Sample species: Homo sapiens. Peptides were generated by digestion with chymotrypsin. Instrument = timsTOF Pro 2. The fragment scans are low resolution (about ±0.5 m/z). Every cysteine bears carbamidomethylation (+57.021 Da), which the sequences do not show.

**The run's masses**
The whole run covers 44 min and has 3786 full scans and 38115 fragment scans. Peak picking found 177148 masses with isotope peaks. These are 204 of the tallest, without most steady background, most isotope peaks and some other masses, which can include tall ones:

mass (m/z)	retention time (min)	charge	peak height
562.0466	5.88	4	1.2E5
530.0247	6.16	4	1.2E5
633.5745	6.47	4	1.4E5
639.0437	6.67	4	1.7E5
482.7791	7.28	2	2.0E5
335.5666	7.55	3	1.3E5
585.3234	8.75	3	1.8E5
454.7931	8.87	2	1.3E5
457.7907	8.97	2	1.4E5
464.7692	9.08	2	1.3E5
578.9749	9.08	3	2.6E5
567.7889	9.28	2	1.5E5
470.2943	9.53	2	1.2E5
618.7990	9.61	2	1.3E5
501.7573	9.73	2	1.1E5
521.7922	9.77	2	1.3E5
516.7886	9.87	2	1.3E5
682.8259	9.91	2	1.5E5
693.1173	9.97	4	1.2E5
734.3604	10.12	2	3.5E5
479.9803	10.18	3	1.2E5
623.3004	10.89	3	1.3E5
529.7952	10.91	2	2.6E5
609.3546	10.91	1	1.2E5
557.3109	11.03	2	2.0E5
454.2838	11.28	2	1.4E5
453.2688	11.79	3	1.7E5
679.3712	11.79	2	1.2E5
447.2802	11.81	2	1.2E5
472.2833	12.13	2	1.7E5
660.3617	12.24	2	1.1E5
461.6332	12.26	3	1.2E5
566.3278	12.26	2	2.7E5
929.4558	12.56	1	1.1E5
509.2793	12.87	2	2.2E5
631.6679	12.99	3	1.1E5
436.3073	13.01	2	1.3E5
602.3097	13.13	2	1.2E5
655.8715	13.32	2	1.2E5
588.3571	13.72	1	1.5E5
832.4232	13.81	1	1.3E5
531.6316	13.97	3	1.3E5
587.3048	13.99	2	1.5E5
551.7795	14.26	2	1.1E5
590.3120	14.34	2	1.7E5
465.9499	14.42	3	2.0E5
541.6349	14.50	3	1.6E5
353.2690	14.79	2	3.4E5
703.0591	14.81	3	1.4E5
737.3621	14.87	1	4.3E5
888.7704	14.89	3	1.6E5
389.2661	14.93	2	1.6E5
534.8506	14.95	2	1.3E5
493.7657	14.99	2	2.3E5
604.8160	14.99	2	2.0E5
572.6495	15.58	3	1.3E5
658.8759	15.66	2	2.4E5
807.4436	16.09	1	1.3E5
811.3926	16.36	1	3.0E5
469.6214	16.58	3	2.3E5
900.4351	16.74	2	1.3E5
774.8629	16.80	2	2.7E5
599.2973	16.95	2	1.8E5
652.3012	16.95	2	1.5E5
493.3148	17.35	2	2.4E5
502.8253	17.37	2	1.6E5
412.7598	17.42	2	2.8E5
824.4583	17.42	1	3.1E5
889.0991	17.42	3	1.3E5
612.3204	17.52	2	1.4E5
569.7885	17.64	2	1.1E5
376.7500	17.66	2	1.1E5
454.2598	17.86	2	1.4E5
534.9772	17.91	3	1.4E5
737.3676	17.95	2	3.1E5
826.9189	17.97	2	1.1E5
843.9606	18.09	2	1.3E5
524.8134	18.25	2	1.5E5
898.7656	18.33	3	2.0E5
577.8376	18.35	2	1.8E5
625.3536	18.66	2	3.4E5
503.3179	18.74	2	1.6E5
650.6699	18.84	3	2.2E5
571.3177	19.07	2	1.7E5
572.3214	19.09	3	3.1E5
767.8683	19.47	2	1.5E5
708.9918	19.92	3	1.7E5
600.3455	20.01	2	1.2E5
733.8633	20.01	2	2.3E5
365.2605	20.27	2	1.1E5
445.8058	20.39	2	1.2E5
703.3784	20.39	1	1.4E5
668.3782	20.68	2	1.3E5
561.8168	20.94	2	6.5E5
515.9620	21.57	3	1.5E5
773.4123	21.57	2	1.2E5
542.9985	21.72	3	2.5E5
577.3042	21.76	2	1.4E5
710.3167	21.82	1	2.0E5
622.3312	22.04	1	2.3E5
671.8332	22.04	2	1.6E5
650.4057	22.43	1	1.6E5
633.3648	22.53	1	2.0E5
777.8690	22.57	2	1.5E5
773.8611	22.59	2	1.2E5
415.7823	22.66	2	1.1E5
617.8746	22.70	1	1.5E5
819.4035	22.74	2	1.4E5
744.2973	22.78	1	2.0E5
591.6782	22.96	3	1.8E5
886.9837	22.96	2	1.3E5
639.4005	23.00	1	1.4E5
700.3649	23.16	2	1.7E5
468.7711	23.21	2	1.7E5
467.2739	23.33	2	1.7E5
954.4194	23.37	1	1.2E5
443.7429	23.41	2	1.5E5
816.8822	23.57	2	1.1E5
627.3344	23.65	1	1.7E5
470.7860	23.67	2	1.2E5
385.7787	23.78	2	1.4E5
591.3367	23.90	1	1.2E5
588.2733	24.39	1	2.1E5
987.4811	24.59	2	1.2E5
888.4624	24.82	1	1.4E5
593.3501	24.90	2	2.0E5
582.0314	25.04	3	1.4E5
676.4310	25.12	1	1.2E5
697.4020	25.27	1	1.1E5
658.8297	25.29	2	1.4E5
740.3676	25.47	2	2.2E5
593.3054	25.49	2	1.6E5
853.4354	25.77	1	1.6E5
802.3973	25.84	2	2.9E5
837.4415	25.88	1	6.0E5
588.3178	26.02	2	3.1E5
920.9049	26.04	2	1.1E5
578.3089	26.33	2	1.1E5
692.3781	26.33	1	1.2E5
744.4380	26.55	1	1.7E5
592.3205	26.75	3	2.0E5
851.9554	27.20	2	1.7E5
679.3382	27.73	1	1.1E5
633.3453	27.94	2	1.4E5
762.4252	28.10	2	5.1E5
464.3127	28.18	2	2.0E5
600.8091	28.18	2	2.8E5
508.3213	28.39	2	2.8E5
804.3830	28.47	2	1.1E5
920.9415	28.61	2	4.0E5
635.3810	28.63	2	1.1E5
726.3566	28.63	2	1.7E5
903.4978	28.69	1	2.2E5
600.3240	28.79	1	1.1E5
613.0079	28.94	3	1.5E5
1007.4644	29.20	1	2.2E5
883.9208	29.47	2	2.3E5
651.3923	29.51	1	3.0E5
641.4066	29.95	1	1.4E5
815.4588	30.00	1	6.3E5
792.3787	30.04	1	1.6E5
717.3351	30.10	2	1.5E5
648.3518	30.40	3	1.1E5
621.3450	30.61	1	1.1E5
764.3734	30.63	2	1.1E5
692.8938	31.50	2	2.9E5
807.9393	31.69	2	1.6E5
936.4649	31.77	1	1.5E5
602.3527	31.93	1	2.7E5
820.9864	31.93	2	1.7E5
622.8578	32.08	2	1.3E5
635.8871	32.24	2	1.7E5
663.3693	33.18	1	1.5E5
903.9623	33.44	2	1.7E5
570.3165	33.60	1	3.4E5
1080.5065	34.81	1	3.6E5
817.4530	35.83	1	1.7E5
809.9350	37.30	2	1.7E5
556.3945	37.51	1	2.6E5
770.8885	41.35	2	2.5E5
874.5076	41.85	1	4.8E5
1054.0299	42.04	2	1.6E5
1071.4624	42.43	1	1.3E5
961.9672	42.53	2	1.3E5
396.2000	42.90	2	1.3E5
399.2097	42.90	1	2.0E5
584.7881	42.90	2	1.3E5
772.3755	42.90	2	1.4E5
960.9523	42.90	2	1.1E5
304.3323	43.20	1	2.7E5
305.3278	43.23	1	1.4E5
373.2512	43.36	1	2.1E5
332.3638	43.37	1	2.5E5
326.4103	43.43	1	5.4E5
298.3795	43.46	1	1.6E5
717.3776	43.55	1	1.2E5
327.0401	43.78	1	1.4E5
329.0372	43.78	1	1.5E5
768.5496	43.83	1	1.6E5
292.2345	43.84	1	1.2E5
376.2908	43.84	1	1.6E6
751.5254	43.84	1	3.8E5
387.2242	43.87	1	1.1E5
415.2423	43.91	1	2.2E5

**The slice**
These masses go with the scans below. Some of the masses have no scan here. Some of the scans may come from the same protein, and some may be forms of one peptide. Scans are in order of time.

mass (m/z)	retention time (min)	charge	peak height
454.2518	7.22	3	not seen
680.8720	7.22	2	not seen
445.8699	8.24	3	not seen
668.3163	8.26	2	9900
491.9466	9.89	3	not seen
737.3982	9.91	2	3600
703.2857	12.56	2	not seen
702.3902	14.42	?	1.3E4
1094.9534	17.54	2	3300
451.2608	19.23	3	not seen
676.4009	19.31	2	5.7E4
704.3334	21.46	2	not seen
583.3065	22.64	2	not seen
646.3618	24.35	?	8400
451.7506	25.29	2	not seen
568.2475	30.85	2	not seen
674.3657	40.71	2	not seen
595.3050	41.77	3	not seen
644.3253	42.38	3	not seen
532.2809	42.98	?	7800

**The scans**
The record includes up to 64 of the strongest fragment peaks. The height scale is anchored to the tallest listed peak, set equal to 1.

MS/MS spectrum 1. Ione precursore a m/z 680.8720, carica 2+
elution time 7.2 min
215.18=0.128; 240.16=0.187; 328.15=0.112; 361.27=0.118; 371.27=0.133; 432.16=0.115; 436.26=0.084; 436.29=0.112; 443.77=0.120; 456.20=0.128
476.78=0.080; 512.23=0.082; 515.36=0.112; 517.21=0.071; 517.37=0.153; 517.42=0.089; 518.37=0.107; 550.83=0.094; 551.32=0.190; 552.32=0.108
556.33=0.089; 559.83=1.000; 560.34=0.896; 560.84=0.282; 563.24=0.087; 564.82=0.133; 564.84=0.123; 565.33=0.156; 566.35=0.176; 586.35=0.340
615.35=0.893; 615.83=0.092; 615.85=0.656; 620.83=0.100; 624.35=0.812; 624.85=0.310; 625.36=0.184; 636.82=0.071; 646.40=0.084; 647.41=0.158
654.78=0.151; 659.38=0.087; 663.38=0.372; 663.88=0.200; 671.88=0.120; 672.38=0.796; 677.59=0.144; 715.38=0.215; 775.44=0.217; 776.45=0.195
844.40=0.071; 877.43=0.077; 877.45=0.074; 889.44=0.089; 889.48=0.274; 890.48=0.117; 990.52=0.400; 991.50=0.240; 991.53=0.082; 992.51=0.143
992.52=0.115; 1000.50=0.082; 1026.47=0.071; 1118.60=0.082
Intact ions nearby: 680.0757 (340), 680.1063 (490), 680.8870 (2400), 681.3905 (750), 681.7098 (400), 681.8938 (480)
Possible peptides:
1. IEKTNEERKTL: secure
Source protein: Clusterin (CLU, P10909)
Assignments: [(215.18, "a2 or y2-H2O"), (361.27, "y3"), (371.27, "b3"), (517.37, "y4"), (559.83, "y9++"), (586.35, "b5"), (615.35, "b10++ or y10-H2O++"), (624.35, "y10++"), (646.40, "y5"), (671.88, "precursor-H2O++"), (715.38, "b6"), (775.44, "y6"), (844.40, "b7"), (889.48, "y7"), (890.48, "y7 iso1"), (990.52, "y8"), (991.50, "y8 iso1"), (1000.50, "b8"), (1118.60, "y9")]

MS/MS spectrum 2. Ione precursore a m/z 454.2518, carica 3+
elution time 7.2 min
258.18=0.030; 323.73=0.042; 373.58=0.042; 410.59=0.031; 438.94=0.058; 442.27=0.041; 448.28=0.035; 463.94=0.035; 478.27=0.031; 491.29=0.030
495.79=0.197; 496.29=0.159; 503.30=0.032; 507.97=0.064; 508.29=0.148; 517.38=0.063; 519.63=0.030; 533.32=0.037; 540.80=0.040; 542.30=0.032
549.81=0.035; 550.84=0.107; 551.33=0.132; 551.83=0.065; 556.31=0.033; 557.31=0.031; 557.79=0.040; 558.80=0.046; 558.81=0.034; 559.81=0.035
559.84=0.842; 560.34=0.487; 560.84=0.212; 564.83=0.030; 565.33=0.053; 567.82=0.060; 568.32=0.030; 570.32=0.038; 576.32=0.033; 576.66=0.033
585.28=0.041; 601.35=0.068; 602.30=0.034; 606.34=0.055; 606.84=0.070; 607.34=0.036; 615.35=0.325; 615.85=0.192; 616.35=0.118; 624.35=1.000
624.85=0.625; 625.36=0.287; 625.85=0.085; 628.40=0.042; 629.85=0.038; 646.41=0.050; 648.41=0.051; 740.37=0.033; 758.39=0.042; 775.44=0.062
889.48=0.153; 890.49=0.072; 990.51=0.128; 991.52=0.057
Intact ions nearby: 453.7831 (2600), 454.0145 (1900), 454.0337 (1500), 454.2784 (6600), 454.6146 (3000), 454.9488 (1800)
Same neutral mass as scan 1, in a different charge state and at about the same time. Recurring here: that scan's y4, y5, y6, y7, y8, y9++ and y10++.
Possible peptides:
1. IEKTNEERKTL: secure
Source protein: Clusterin (CLU, P10909)
Assignments: [(323.73, "y5++"), (495.79, "y8++"), (517.38, "y4"), (550.84, "y9-H2O++"), (559.84, "y9++"), (564.83, "b9++"), (615.35, "b10++"), (624.35, "y10++"), (646.41, "y5"), (775.44, "y6"), (889.48, "y7"), (890.49, "y7 iso1"), (990.51, "y8"), (991.52, "y8 iso1")]

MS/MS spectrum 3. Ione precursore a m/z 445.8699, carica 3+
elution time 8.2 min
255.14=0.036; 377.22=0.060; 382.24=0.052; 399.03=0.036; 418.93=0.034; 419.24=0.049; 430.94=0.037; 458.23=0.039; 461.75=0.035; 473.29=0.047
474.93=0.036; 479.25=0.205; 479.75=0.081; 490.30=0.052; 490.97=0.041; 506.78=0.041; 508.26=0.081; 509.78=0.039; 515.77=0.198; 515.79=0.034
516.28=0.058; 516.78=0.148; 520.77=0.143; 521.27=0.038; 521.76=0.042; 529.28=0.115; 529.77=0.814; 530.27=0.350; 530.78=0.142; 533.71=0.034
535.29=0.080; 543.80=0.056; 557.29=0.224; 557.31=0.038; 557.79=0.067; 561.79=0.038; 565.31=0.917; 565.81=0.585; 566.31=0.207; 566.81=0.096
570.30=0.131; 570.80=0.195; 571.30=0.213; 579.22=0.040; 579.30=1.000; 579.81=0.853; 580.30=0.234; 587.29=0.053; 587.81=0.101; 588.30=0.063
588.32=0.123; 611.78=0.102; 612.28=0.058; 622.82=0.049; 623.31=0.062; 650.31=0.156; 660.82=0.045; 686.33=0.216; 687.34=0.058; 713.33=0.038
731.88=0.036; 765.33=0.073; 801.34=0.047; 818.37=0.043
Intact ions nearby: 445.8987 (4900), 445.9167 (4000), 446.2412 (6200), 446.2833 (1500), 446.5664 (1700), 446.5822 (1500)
Possible peptides:
1. IREGDDDRTVC: secure
Source protein: Clusterin (CLU, P10909)
Assignments: [(479.25, "b8++"), (520.77, "b9-H2O++"), (529.77, "b9++"), (533.71, "y9++"), (535.29, "y4"), (570.30, "b10-H2O++"), (571.30, "b5"), (579.30, "b10++"), (611.78, "y10++"), (650.31, "y5"), (686.33, "b6"), (687.34, "b6 iso1"), (765.33, "y6"), (801.34, "b7")]

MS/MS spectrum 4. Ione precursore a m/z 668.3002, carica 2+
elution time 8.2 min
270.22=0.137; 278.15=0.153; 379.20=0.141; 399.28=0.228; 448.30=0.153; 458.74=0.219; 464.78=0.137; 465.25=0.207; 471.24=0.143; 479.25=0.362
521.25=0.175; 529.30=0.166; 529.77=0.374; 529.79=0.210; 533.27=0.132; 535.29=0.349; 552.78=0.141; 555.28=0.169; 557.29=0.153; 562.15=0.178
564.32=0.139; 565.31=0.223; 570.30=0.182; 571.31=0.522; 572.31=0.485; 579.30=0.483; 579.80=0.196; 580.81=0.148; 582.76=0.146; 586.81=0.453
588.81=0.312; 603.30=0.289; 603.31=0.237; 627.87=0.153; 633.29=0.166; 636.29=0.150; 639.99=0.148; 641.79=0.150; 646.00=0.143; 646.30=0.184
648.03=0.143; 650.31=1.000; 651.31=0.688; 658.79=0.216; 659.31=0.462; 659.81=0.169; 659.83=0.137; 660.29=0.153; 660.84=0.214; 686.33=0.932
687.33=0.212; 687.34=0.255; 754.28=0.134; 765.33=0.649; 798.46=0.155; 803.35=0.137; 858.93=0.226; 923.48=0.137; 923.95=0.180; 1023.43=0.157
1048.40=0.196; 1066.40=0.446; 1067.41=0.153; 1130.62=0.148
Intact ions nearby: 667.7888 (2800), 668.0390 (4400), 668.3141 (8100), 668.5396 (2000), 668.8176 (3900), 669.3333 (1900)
The same neutral mass as scan 3, in a different charge state and at about the same time. Shared peaks include scan 3's b5, b6, b8++, b9++, b10++, y4, y5 and y6.
Possible peptides:
1. IREGDDDRTVC: secure
Source protein: Clusterin (CLU, P10909)
Assignments: [(270.22, "b2"), (278.15, "y2"), (379.20, "y3"), (399.28, "b3"), (479.25, "b8++"), (529.77, "b9++"), (535.29, "y4"), (571.31, "b5"), (579.30, "b10++"), (633.29, "y5-NH3"), (650.31, "y5"), (659.31, "precursor-H2O++"), (686.33, "b6"), (687.33, "b6 iso1"), (765.33, "y6"), (1048.40, "y9-H2O"), (1066.40, "y9"), (1067.41, "y9 iso1")]

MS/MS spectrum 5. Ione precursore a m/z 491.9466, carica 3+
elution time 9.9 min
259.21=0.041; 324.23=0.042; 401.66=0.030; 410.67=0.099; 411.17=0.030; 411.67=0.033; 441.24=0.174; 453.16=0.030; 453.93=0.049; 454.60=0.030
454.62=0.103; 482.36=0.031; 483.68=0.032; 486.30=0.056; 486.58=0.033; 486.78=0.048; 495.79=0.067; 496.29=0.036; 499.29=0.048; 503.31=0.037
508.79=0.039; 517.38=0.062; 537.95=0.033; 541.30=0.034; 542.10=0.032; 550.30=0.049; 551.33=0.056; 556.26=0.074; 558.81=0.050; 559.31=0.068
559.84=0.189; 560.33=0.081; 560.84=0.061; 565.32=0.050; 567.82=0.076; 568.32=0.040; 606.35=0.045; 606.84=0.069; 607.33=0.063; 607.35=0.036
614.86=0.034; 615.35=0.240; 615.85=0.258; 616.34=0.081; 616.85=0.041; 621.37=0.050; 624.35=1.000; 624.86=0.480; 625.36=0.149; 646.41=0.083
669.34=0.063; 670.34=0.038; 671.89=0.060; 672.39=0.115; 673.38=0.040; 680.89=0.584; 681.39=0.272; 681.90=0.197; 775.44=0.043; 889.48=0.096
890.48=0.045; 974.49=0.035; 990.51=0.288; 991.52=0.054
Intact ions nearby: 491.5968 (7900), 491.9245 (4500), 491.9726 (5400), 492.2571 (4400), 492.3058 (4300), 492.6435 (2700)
Compared with scan 2, the neutral mass is about 113.08 Da heavier. The peaks in common include that scan's y4, y5, y6, y7, y8, y8++, y9++ and y10++. Moved by the same mass, divided by the ion's charge: scan 2's b9++ to 621.37 (b10++ here).
Possible peptides:
1. LIEKTNEERKTL: secure
Source protein: Clusterin (CLU, P10909)
Assignments: [(454.62, "y11+++"), (495.79, "y8++"), (499.29, "y4-H2O"), (517.38, "y4"), (559.84, "y9++"), (615.35, "y10-H2O++"), (621.37, "b10++"), (624.35, "y10++"), (646.41, "y5"), (680.89, "y11++"), (775.44, "y6"), (889.48, "y7"), (890.48, "y7 iso1"), (990.51, "y8"), (991.52, "y8 iso1")]

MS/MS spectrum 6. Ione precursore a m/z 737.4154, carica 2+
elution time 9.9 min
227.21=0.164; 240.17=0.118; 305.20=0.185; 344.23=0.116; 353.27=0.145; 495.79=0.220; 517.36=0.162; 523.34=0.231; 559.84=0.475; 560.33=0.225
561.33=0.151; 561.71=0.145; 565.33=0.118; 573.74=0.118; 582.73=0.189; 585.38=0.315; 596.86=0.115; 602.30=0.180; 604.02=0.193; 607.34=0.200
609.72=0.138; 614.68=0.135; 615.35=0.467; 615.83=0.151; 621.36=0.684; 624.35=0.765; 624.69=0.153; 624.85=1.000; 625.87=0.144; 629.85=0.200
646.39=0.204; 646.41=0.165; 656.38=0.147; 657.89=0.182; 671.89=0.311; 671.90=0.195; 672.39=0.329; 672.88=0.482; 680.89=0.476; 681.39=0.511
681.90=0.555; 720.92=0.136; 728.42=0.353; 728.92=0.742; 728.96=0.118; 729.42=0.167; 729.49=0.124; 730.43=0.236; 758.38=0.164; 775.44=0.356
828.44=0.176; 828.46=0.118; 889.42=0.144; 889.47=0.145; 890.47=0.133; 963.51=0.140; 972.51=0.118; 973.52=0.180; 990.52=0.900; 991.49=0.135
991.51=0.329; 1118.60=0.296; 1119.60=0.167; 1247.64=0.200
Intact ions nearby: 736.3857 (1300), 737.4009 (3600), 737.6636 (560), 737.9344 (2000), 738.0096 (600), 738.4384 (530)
The same neutral mass as scan 5, at another charge and at about the same time. Shared peaks include scan 5's y5, y6, y7, y8, y8++, y9++, y10++ and y11++.
Possible peptides:
1. LIEKTNEERKTL: secure
Source protein: Clusterin (CLU, P10909)
Assignments: [(227.21, "b2"), (344.23, "y3-NH3"), (495.79, "y8++"), (517.36, "y4"), (559.84, "y9++"), (585.38, "b5"), (621.36, "b10++"), (624.35, "y10++"), (646.39, "y5"), (671.89, "b11++ or y11-H2O++"), (680.89, "y11++"), (728.42, "precursor-H2O++"), (758.38, "y6-NH3"), (775.44, "y6"), (828.44, "b7"), (889.47, "y7"), (972.51, "y8-H2O"), (973.52, "y8-NH3"), (990.52, "y8"), (991.49, "y8 iso1"), (1118.60, "y9"), (1119.60, "y9 iso1"), (1247.64, "y10")]

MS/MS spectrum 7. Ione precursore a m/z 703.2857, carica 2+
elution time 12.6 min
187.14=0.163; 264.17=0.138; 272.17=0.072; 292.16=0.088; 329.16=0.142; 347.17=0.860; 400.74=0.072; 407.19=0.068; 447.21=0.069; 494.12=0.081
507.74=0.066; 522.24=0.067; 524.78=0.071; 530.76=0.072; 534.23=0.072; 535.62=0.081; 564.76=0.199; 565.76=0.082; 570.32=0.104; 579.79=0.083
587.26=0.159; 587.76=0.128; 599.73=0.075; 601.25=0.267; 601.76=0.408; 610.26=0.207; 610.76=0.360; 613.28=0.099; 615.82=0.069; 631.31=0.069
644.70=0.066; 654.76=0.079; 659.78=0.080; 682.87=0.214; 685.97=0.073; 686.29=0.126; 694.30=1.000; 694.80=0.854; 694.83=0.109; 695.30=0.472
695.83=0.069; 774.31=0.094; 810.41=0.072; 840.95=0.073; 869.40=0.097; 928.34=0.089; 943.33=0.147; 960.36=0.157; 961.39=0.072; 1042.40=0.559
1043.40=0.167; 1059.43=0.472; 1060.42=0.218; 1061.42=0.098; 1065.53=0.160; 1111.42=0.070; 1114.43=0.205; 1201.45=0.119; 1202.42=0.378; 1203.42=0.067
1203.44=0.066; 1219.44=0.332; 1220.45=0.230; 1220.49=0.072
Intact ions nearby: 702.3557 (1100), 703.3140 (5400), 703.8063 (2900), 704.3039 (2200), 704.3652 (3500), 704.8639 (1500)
Possible peptides:
1. QYTDEHGEVCPA: secure
Source protein: Peroxiredoxin-2 (PRDX2, P32119)
Assignments: [(187.14, "y2"), (264.17, "a2"), (292.16, "b2"), (329.16, "y3-H2O"), (347.17, "y3"), (610.26, "b10++"), (694.30, "precursor-H2O++"), (774.31, "b6"), (943.33, "b8-NH3"), (960.36, "b8"), (961.39, "b8 iso1"), (1042.40, "b9-NH3"), (1043.40, "b9-NH3 iso1"), (1059.43, "b9"), (1060.42, "b9 iso1"), (1114.43, "y10"), (1201.45, "b10-H2O"), (1202.42, "b10-NH3"), (1203.42, "b10-NH3 iso1"), (1219.44, "b10"), (1220.45, "b10 iso1")]

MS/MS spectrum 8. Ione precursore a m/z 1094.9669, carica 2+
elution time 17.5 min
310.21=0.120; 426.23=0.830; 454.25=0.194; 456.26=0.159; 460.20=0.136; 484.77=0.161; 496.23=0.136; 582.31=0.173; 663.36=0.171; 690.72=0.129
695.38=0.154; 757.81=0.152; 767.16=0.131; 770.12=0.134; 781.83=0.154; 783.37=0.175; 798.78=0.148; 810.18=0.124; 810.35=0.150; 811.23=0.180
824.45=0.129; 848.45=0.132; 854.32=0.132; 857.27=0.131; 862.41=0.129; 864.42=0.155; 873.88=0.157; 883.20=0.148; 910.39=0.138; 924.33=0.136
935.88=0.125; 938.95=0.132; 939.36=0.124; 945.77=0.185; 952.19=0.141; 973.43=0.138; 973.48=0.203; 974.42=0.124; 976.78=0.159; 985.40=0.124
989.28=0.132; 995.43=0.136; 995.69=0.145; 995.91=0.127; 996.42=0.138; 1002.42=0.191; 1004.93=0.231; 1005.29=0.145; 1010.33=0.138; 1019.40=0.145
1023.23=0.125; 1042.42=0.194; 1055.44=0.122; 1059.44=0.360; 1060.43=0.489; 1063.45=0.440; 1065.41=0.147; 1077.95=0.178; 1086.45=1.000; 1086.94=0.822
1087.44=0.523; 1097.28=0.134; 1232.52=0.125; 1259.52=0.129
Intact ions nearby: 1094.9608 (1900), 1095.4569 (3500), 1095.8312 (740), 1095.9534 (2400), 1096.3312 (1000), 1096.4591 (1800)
Possible peptides:
1. DQTVSDNELQEM(+15.99)SNQGSKY: favoured
Source protein: Clusterin (CLU, P10909), if the peptide is right
Assignments: [(310.21, "y2"), (426.23, "b4-H2O"), (454.25, "y4"), (582.31, "y5"), (783.37, "y7"), (973.48, "y17++"), (985.40, "b9-NH3"), (1002.42, "b9"), (1042.42, "y9-NH3"), (1059.44, "y9"), (1086.45, "precursor-H2O++"), (1086.94, "precursor-NH3++"), (1259.52, "b11")]

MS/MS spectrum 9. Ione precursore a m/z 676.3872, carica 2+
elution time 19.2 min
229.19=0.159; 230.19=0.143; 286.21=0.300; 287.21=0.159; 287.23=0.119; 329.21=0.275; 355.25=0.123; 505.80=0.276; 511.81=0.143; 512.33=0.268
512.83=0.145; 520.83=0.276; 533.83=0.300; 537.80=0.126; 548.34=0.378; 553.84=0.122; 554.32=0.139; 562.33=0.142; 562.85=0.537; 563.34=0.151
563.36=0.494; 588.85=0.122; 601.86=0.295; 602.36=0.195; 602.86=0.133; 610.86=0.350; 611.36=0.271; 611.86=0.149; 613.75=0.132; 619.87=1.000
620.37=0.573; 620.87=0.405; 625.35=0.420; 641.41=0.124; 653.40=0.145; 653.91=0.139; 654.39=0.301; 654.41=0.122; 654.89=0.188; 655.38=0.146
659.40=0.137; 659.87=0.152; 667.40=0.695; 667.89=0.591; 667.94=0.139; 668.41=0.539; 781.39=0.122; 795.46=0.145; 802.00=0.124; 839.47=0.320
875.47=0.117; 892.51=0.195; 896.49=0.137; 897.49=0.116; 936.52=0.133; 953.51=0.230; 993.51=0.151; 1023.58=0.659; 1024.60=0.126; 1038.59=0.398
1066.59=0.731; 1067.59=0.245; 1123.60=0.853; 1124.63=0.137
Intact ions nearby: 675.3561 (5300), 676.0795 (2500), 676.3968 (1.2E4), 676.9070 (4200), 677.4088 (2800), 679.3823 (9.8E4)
Possible peptides:
1. INTPRKEGGLGPL: secure
Source protein: Peroxiredoxin-2 (PRDX2, P32119)
Assignments: [(229.19, "y2"), (286.21, "y3"), (329.21, "b3"), (512.33, "y10++"), (554.32, "a5"), (562.85, "y11++"), (610.86, "b12++ or y12-H2O++"), (619.87, "y12++"), (667.40, "precursor-H2O++"), (839.47, "b7"), (896.49, "b8"), (936.52, "b9-NH3"), (953.51, "b9"), (1023.58, "y10"), (1024.60, "y10 iso1"), (1066.59, "b10"), (1067.59, "b10 iso1"), (1123.60, "b11"), (1124.63, "y11")]

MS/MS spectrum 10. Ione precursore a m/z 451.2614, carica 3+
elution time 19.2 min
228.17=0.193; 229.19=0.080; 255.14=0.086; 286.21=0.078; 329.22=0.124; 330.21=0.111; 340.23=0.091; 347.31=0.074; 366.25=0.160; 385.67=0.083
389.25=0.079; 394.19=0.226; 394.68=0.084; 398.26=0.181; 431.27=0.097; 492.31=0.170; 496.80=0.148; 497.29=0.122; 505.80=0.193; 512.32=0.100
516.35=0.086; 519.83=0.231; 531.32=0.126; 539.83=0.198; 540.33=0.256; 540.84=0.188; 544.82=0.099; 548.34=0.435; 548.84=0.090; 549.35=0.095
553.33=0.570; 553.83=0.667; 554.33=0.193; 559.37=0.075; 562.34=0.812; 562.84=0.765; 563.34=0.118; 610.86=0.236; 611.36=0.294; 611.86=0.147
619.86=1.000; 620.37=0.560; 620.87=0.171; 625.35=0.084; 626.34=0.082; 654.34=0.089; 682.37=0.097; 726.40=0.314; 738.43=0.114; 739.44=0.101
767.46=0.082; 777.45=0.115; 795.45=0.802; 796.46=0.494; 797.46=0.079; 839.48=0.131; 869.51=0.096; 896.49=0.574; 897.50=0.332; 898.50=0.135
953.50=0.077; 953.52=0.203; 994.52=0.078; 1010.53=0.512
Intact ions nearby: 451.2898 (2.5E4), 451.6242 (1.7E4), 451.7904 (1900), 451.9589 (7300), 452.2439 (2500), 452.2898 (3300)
Same neutral mass as scan 9, at another charge and at about the same time. The peaks in common include scan 9's b3, b7, b8, b9, y3, y10++ and y12++.
Possible peptides:
1. INTPRKEGGLGPL: secure
Source protein: Peroxiredoxin-2 (PRDX2, P32119)
Assignments: [(228.17, "b2"), (286.21, "y3"), (329.22, "b3"), (385.67, "y8++"), (512.32, "y10++"), (553.33, "b11-H2O++"), (562.34, "b11++"), (610.86, "b12++ or y12-H2O++"), (619.86, "y12++"), (839.48, "b7"), (896.49, "b8"), (897.50, "b8 iso1"), (953.52, "b9")]

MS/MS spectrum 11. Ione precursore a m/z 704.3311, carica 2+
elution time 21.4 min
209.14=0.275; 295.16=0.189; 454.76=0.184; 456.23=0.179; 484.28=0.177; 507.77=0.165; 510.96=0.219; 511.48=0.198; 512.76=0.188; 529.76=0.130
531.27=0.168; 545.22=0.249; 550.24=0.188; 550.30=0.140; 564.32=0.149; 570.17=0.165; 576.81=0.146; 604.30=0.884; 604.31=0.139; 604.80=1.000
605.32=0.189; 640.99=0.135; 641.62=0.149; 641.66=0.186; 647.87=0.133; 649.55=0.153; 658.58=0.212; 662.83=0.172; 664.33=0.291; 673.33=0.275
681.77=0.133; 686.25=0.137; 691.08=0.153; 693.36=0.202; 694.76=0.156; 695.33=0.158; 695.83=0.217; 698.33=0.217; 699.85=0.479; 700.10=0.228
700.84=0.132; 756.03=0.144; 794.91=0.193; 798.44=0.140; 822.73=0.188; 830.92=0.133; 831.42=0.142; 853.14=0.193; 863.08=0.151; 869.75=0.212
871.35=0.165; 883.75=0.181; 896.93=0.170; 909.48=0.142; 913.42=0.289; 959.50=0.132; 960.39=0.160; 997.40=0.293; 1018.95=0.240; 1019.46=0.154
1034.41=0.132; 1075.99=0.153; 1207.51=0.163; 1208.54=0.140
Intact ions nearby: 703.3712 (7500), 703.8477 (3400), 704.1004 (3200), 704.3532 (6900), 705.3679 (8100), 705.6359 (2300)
Possible peptides: no confident match

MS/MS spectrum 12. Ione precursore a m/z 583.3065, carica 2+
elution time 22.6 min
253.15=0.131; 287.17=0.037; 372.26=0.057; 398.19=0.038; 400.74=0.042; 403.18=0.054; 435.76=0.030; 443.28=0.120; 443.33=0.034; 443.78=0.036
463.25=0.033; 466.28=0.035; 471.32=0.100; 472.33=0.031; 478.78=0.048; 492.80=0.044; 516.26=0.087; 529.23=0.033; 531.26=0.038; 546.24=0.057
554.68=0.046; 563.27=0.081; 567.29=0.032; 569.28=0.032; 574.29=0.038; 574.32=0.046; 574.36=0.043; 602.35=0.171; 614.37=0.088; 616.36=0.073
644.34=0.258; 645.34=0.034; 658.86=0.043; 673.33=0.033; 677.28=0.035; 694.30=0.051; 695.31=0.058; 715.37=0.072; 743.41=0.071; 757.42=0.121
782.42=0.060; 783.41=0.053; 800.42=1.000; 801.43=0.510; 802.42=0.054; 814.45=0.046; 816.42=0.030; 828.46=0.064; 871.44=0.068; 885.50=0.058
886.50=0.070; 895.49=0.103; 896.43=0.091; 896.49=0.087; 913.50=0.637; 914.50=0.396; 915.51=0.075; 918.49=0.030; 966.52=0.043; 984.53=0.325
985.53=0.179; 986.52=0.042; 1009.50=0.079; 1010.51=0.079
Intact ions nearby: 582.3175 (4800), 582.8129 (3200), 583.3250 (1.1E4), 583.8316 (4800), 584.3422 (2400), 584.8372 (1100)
Possible peptides:
1. GVLKTDEGIAY: secure
Source protein: Peroxiredoxin-2 (PRDX2, P32119)
Assignments: [(253.15, "y2"), (398.19, "b4"), (471.32, "a5"), (614.37, "b6"), (715.37, "a7"), (743.41, "b7"), (782.42, "b8-H2O"), (800.42, "b8"), (801.43, "b8 iso1"), (885.50, "a9"), (895.49, "b9-H2O"), (913.50, "b9"), (914.50, "b9 iso1"), (966.52, "b10-H2O"), (984.53, "b10"), (985.53, "b10 iso1"), (1009.50, "y9")]

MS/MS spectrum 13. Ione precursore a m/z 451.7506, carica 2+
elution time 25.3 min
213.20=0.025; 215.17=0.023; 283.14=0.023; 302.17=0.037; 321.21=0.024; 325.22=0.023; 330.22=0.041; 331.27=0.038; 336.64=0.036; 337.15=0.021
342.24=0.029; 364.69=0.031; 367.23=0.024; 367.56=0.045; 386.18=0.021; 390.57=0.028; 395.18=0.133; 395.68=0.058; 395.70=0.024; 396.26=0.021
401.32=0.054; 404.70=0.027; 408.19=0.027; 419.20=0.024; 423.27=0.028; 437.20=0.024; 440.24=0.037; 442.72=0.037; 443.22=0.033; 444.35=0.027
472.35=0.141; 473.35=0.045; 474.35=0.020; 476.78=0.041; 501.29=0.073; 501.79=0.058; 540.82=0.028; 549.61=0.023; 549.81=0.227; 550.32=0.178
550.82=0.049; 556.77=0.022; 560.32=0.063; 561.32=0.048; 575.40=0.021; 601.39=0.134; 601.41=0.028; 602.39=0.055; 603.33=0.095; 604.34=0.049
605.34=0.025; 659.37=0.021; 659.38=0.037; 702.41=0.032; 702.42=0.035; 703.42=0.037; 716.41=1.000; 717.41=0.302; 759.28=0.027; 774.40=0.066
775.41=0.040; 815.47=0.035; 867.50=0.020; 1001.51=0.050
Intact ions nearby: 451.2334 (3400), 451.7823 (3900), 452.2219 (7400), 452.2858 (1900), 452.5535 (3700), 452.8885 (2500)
Possible peptides:
1. SVDEALRL: secure
Source protein: Peroxiredoxin-2 (PRDX2, P32119)
Assignments: [(302.17, "b3"), (401.32, "y3"), (472.35, "y4"), (473.35, "y4 iso1"), (601.39, "y5"), (716.41, "y6"), (717.41, "y6 iso1"), (815.47, "y7")]

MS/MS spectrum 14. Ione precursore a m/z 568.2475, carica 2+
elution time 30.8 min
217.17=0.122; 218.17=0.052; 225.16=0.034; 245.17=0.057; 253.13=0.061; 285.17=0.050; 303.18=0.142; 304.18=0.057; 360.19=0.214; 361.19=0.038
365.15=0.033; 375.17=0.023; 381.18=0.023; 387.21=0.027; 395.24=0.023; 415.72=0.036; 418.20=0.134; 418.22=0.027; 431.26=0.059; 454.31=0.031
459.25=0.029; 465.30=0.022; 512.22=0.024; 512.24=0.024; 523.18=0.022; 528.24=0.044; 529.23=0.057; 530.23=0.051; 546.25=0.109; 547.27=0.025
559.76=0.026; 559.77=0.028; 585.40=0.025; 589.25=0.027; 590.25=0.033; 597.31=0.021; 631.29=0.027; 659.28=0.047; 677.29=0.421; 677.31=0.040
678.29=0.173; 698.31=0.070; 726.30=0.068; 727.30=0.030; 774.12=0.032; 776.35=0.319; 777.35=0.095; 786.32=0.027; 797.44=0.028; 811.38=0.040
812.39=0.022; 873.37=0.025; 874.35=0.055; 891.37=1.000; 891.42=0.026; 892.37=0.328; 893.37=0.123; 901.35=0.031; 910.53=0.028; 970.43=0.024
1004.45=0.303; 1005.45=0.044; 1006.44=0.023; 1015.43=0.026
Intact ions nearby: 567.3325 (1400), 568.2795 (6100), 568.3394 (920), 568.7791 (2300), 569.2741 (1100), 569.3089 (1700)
Possible peptides:
1. MLDVMQDHF: secure
Source protein: Clusterin (CLU, P10909)
Assignments: [(217.17, "a2"), (245.17, "b2"), (285.17, "y2-H2O"), (303.18, "y2"), (360.19, "b3"), (361.19, "b3 iso1"), (418.20, "y3"), (431.26, "a4"), (459.25, "b4"), (528.24, "y4-H2O"), (529.23, "y4-NH3"), (546.25, "y4"), (547.27, "y4 iso1"), (590.25, "b5"), (659.28, "y5-H2O"), (677.29, "y5"), (776.35, "y6"), (777.35, "y6 iso1"), (873.37, "y7-H2O"), (874.35, "y7-NH3"), (891.37, "y7"), (970.43, "b8"), (1004.45, "y8"), (1005.45, "y8 iso1")]

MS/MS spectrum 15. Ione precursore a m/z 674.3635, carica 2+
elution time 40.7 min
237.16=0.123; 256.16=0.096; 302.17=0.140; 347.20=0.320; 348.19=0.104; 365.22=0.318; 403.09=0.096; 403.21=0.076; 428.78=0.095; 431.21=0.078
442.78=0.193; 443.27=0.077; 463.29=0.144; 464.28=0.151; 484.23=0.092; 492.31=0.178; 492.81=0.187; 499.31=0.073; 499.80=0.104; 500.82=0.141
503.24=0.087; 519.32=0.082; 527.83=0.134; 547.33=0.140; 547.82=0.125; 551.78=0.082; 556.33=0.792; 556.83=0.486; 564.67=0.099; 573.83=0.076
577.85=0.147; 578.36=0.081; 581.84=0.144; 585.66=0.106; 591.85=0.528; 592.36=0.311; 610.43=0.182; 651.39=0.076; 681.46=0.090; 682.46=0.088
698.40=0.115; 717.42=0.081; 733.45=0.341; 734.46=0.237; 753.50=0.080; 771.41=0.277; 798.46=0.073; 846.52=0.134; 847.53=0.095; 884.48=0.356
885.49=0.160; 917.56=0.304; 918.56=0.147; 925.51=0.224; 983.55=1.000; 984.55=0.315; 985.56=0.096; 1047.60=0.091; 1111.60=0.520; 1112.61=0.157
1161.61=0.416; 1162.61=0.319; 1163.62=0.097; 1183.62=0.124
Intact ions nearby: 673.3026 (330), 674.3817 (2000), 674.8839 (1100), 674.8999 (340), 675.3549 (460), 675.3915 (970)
Relative to scan 13, this peptide measures about 445.23 Da heavier. The peaks in common include that scan's b3. Moved by the same mass: scan 13's y3 to 846.52 (y7 here), y4 to 917.56 (y8 here), y6 to 1161.61 (y10 here).
Possible peptides:
1. SVDEALRLVQAF: secure
Source protein: Peroxiredoxin-2 (PRDX2, P32119)
Assignments: [(237.16, "y2"), (302.17, "b3"), (347.20, "y3-H2O"), (365.22, "y3"), (403.09, "a4"), (431.21, "b4"), (442.78, "b8++"), (464.28, "y4"), (484.23, "b5-H2O"), (492.31, "b9++"), (556.33, "b10++"), (591.85, "b11++"), (733.45, "y6"), (753.50, "b7-H2O"), (771.41, "b7"), (846.52, "y7"), (884.48, "b8"), (885.49, "b8 iso1"), (917.56, "y8"), (918.56, "y8 iso1"), (983.55, "b9"), (984.55, "b9 iso1"), (1111.60, "b10"), (1112.61, "b10 iso1"), (1161.61, "y10"), (1162.61, "y10 iso1")]

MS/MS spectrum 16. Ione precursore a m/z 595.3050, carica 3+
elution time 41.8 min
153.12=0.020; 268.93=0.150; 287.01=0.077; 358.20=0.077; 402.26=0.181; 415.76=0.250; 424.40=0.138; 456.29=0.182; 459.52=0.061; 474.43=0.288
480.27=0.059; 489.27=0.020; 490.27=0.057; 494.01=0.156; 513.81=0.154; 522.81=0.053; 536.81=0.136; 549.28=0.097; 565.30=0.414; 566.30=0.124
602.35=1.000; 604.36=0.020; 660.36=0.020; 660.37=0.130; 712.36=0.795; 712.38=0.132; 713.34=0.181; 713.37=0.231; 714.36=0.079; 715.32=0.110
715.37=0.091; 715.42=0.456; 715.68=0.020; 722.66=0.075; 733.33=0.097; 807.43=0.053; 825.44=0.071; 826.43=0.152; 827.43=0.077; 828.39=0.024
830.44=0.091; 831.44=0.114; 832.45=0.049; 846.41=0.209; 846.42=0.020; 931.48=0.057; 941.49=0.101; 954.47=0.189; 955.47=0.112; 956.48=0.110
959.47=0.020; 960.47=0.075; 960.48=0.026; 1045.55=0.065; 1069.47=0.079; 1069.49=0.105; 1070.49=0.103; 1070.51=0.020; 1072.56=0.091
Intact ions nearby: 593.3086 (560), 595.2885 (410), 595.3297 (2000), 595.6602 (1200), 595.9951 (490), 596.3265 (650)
Possible peptides:
1. SRASSIIDELFQDRF: secure
Source protein: Clusterin (CLU, P10909)
Assignments: [(358.20, "b7++"), (402.26, "b4"), (415.76, "b8++"), (480.27, "b9++"), (489.27, "b5"), (536.81, "b10++"), (565.30, "y4"), (566.30, "y4 iso1"), (602.35, "b6"), (712.36, "y5"), (715.42, "b7"), (807.43, "y6-H2O"), (825.44, "y6"), (830.44, "b8"), (941.49, "b9-H2O"), (954.47, "y7"), (955.47, "y7 iso1"), (959.47, "b9"), (1069.49, "y8"), (1072.56, "b10")]

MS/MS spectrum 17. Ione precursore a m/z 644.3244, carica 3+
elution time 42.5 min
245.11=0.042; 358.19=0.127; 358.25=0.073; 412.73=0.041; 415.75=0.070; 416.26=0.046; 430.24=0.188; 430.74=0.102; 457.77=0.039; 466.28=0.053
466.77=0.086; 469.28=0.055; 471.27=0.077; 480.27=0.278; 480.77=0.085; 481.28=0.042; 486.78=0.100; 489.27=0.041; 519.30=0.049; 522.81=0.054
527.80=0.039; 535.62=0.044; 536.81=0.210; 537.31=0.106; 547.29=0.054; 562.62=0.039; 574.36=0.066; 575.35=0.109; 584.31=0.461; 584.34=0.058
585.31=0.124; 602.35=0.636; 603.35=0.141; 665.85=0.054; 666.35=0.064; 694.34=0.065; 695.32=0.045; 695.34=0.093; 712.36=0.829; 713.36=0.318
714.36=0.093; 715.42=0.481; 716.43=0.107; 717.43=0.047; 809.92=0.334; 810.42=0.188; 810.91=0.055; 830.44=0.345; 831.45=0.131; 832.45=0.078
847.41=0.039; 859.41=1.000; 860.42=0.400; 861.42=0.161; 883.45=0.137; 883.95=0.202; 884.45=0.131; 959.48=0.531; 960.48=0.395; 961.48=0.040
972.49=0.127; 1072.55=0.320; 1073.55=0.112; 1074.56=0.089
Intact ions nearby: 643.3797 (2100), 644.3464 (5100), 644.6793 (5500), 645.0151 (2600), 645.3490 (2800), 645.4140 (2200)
Compared with scan 16, the neutral mass is about 147.06 Da heavier. Shared peaks include that scan's b7, b7++, b8, b8++, b9, b9++, b10 and b10++. Shifted by that mass: scan 16's y4 to 712.36 (y5 here), y5 to 859.41 (y6 here), y6 to 972.49 (y7 here).
Possible peptides:
1. SRASSIIDELFQDRFF: secure
Source protein: Clusterin (CLU, P10909)
Assignments: [(245.11, "b5++"), (358.19, "b7++"), (415.75, "b8++"), (430.24, "y6++"), (469.28, "y3"), (480.27, "b9++"), (486.78, "y7++"), (489.27, "b5"), (527.80, "b10-H2O++"), (536.81, "b10++"), (574.36, "a6"), (584.31, "y4"), (602.35, "b6"), (603.35, "b6 iso1"), (694.34, "y5-H2O"), (695.34, "y5-NH3"), (712.36, "y5"), (713.36, "y5 iso1"), (715.42, "b7"), (716.43, "b7 iso1"), (809.92, "b14++"), (830.44, "b8"), (831.45, "b8 iso1"), (859.41, "y6"), (860.42, "y6 iso1"), (883.45, "b15++"), (959.48, "b9"), (960.48, "b9 iso1"), (972.49, "y7"), (1072.55, "b10"), (1073.55, "b10 iso1")]

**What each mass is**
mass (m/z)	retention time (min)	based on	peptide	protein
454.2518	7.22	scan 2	IEKTNEERKTL	CLU
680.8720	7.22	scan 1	IEKTNEERKTL	CLU
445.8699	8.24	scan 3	IREGDDDRTVC	CLU
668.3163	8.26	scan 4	IREGDDDRTVC	CLU
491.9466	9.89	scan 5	LIEKTNEERKTL	CLU
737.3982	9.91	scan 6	LIEKTNEERKTL	CLU
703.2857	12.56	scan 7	QYTDEHGEVCPA	PRDX2
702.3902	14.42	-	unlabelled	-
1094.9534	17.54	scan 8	DQTVSDNELQEM(+15.99)SNQGSKY (uncertain)	CLU, if the peptide is right
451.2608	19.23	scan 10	INTPRKEGGLGPL	PRDX2
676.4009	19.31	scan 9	INTPRKEGGLGPL	PRDX2
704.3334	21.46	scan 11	unlabelled	-
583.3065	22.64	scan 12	GVLKTDEGIAY	PRDX2
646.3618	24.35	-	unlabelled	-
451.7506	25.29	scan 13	SVDEALRL	PRDX2
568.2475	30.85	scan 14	MLDVMQDHF	CLU
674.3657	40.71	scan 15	SVDEALRLVQAF	PRDX2
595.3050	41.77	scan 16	SRASSIIDELFQDRF	CLU
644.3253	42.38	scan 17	SRASSIIDELFQDRFF	CLU
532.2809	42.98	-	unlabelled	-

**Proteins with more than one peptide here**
- Scans 1, 2, 3, 4, 5, 6, 14, 16 and 17: 6 peptides of Clusterin (CLU, P10909). These scans cover residues 59-70, 172-196 and 275-285 of its 449 residues. Scan 8 may belong here too.
- Scans 7, 9, 10, 12, 13 and 15: 5 peptides of Peroxiredoxin-2 (PRDX2, P32119). These scans cover residues 87-99, 116-126 and 151-174 of its 198 residues.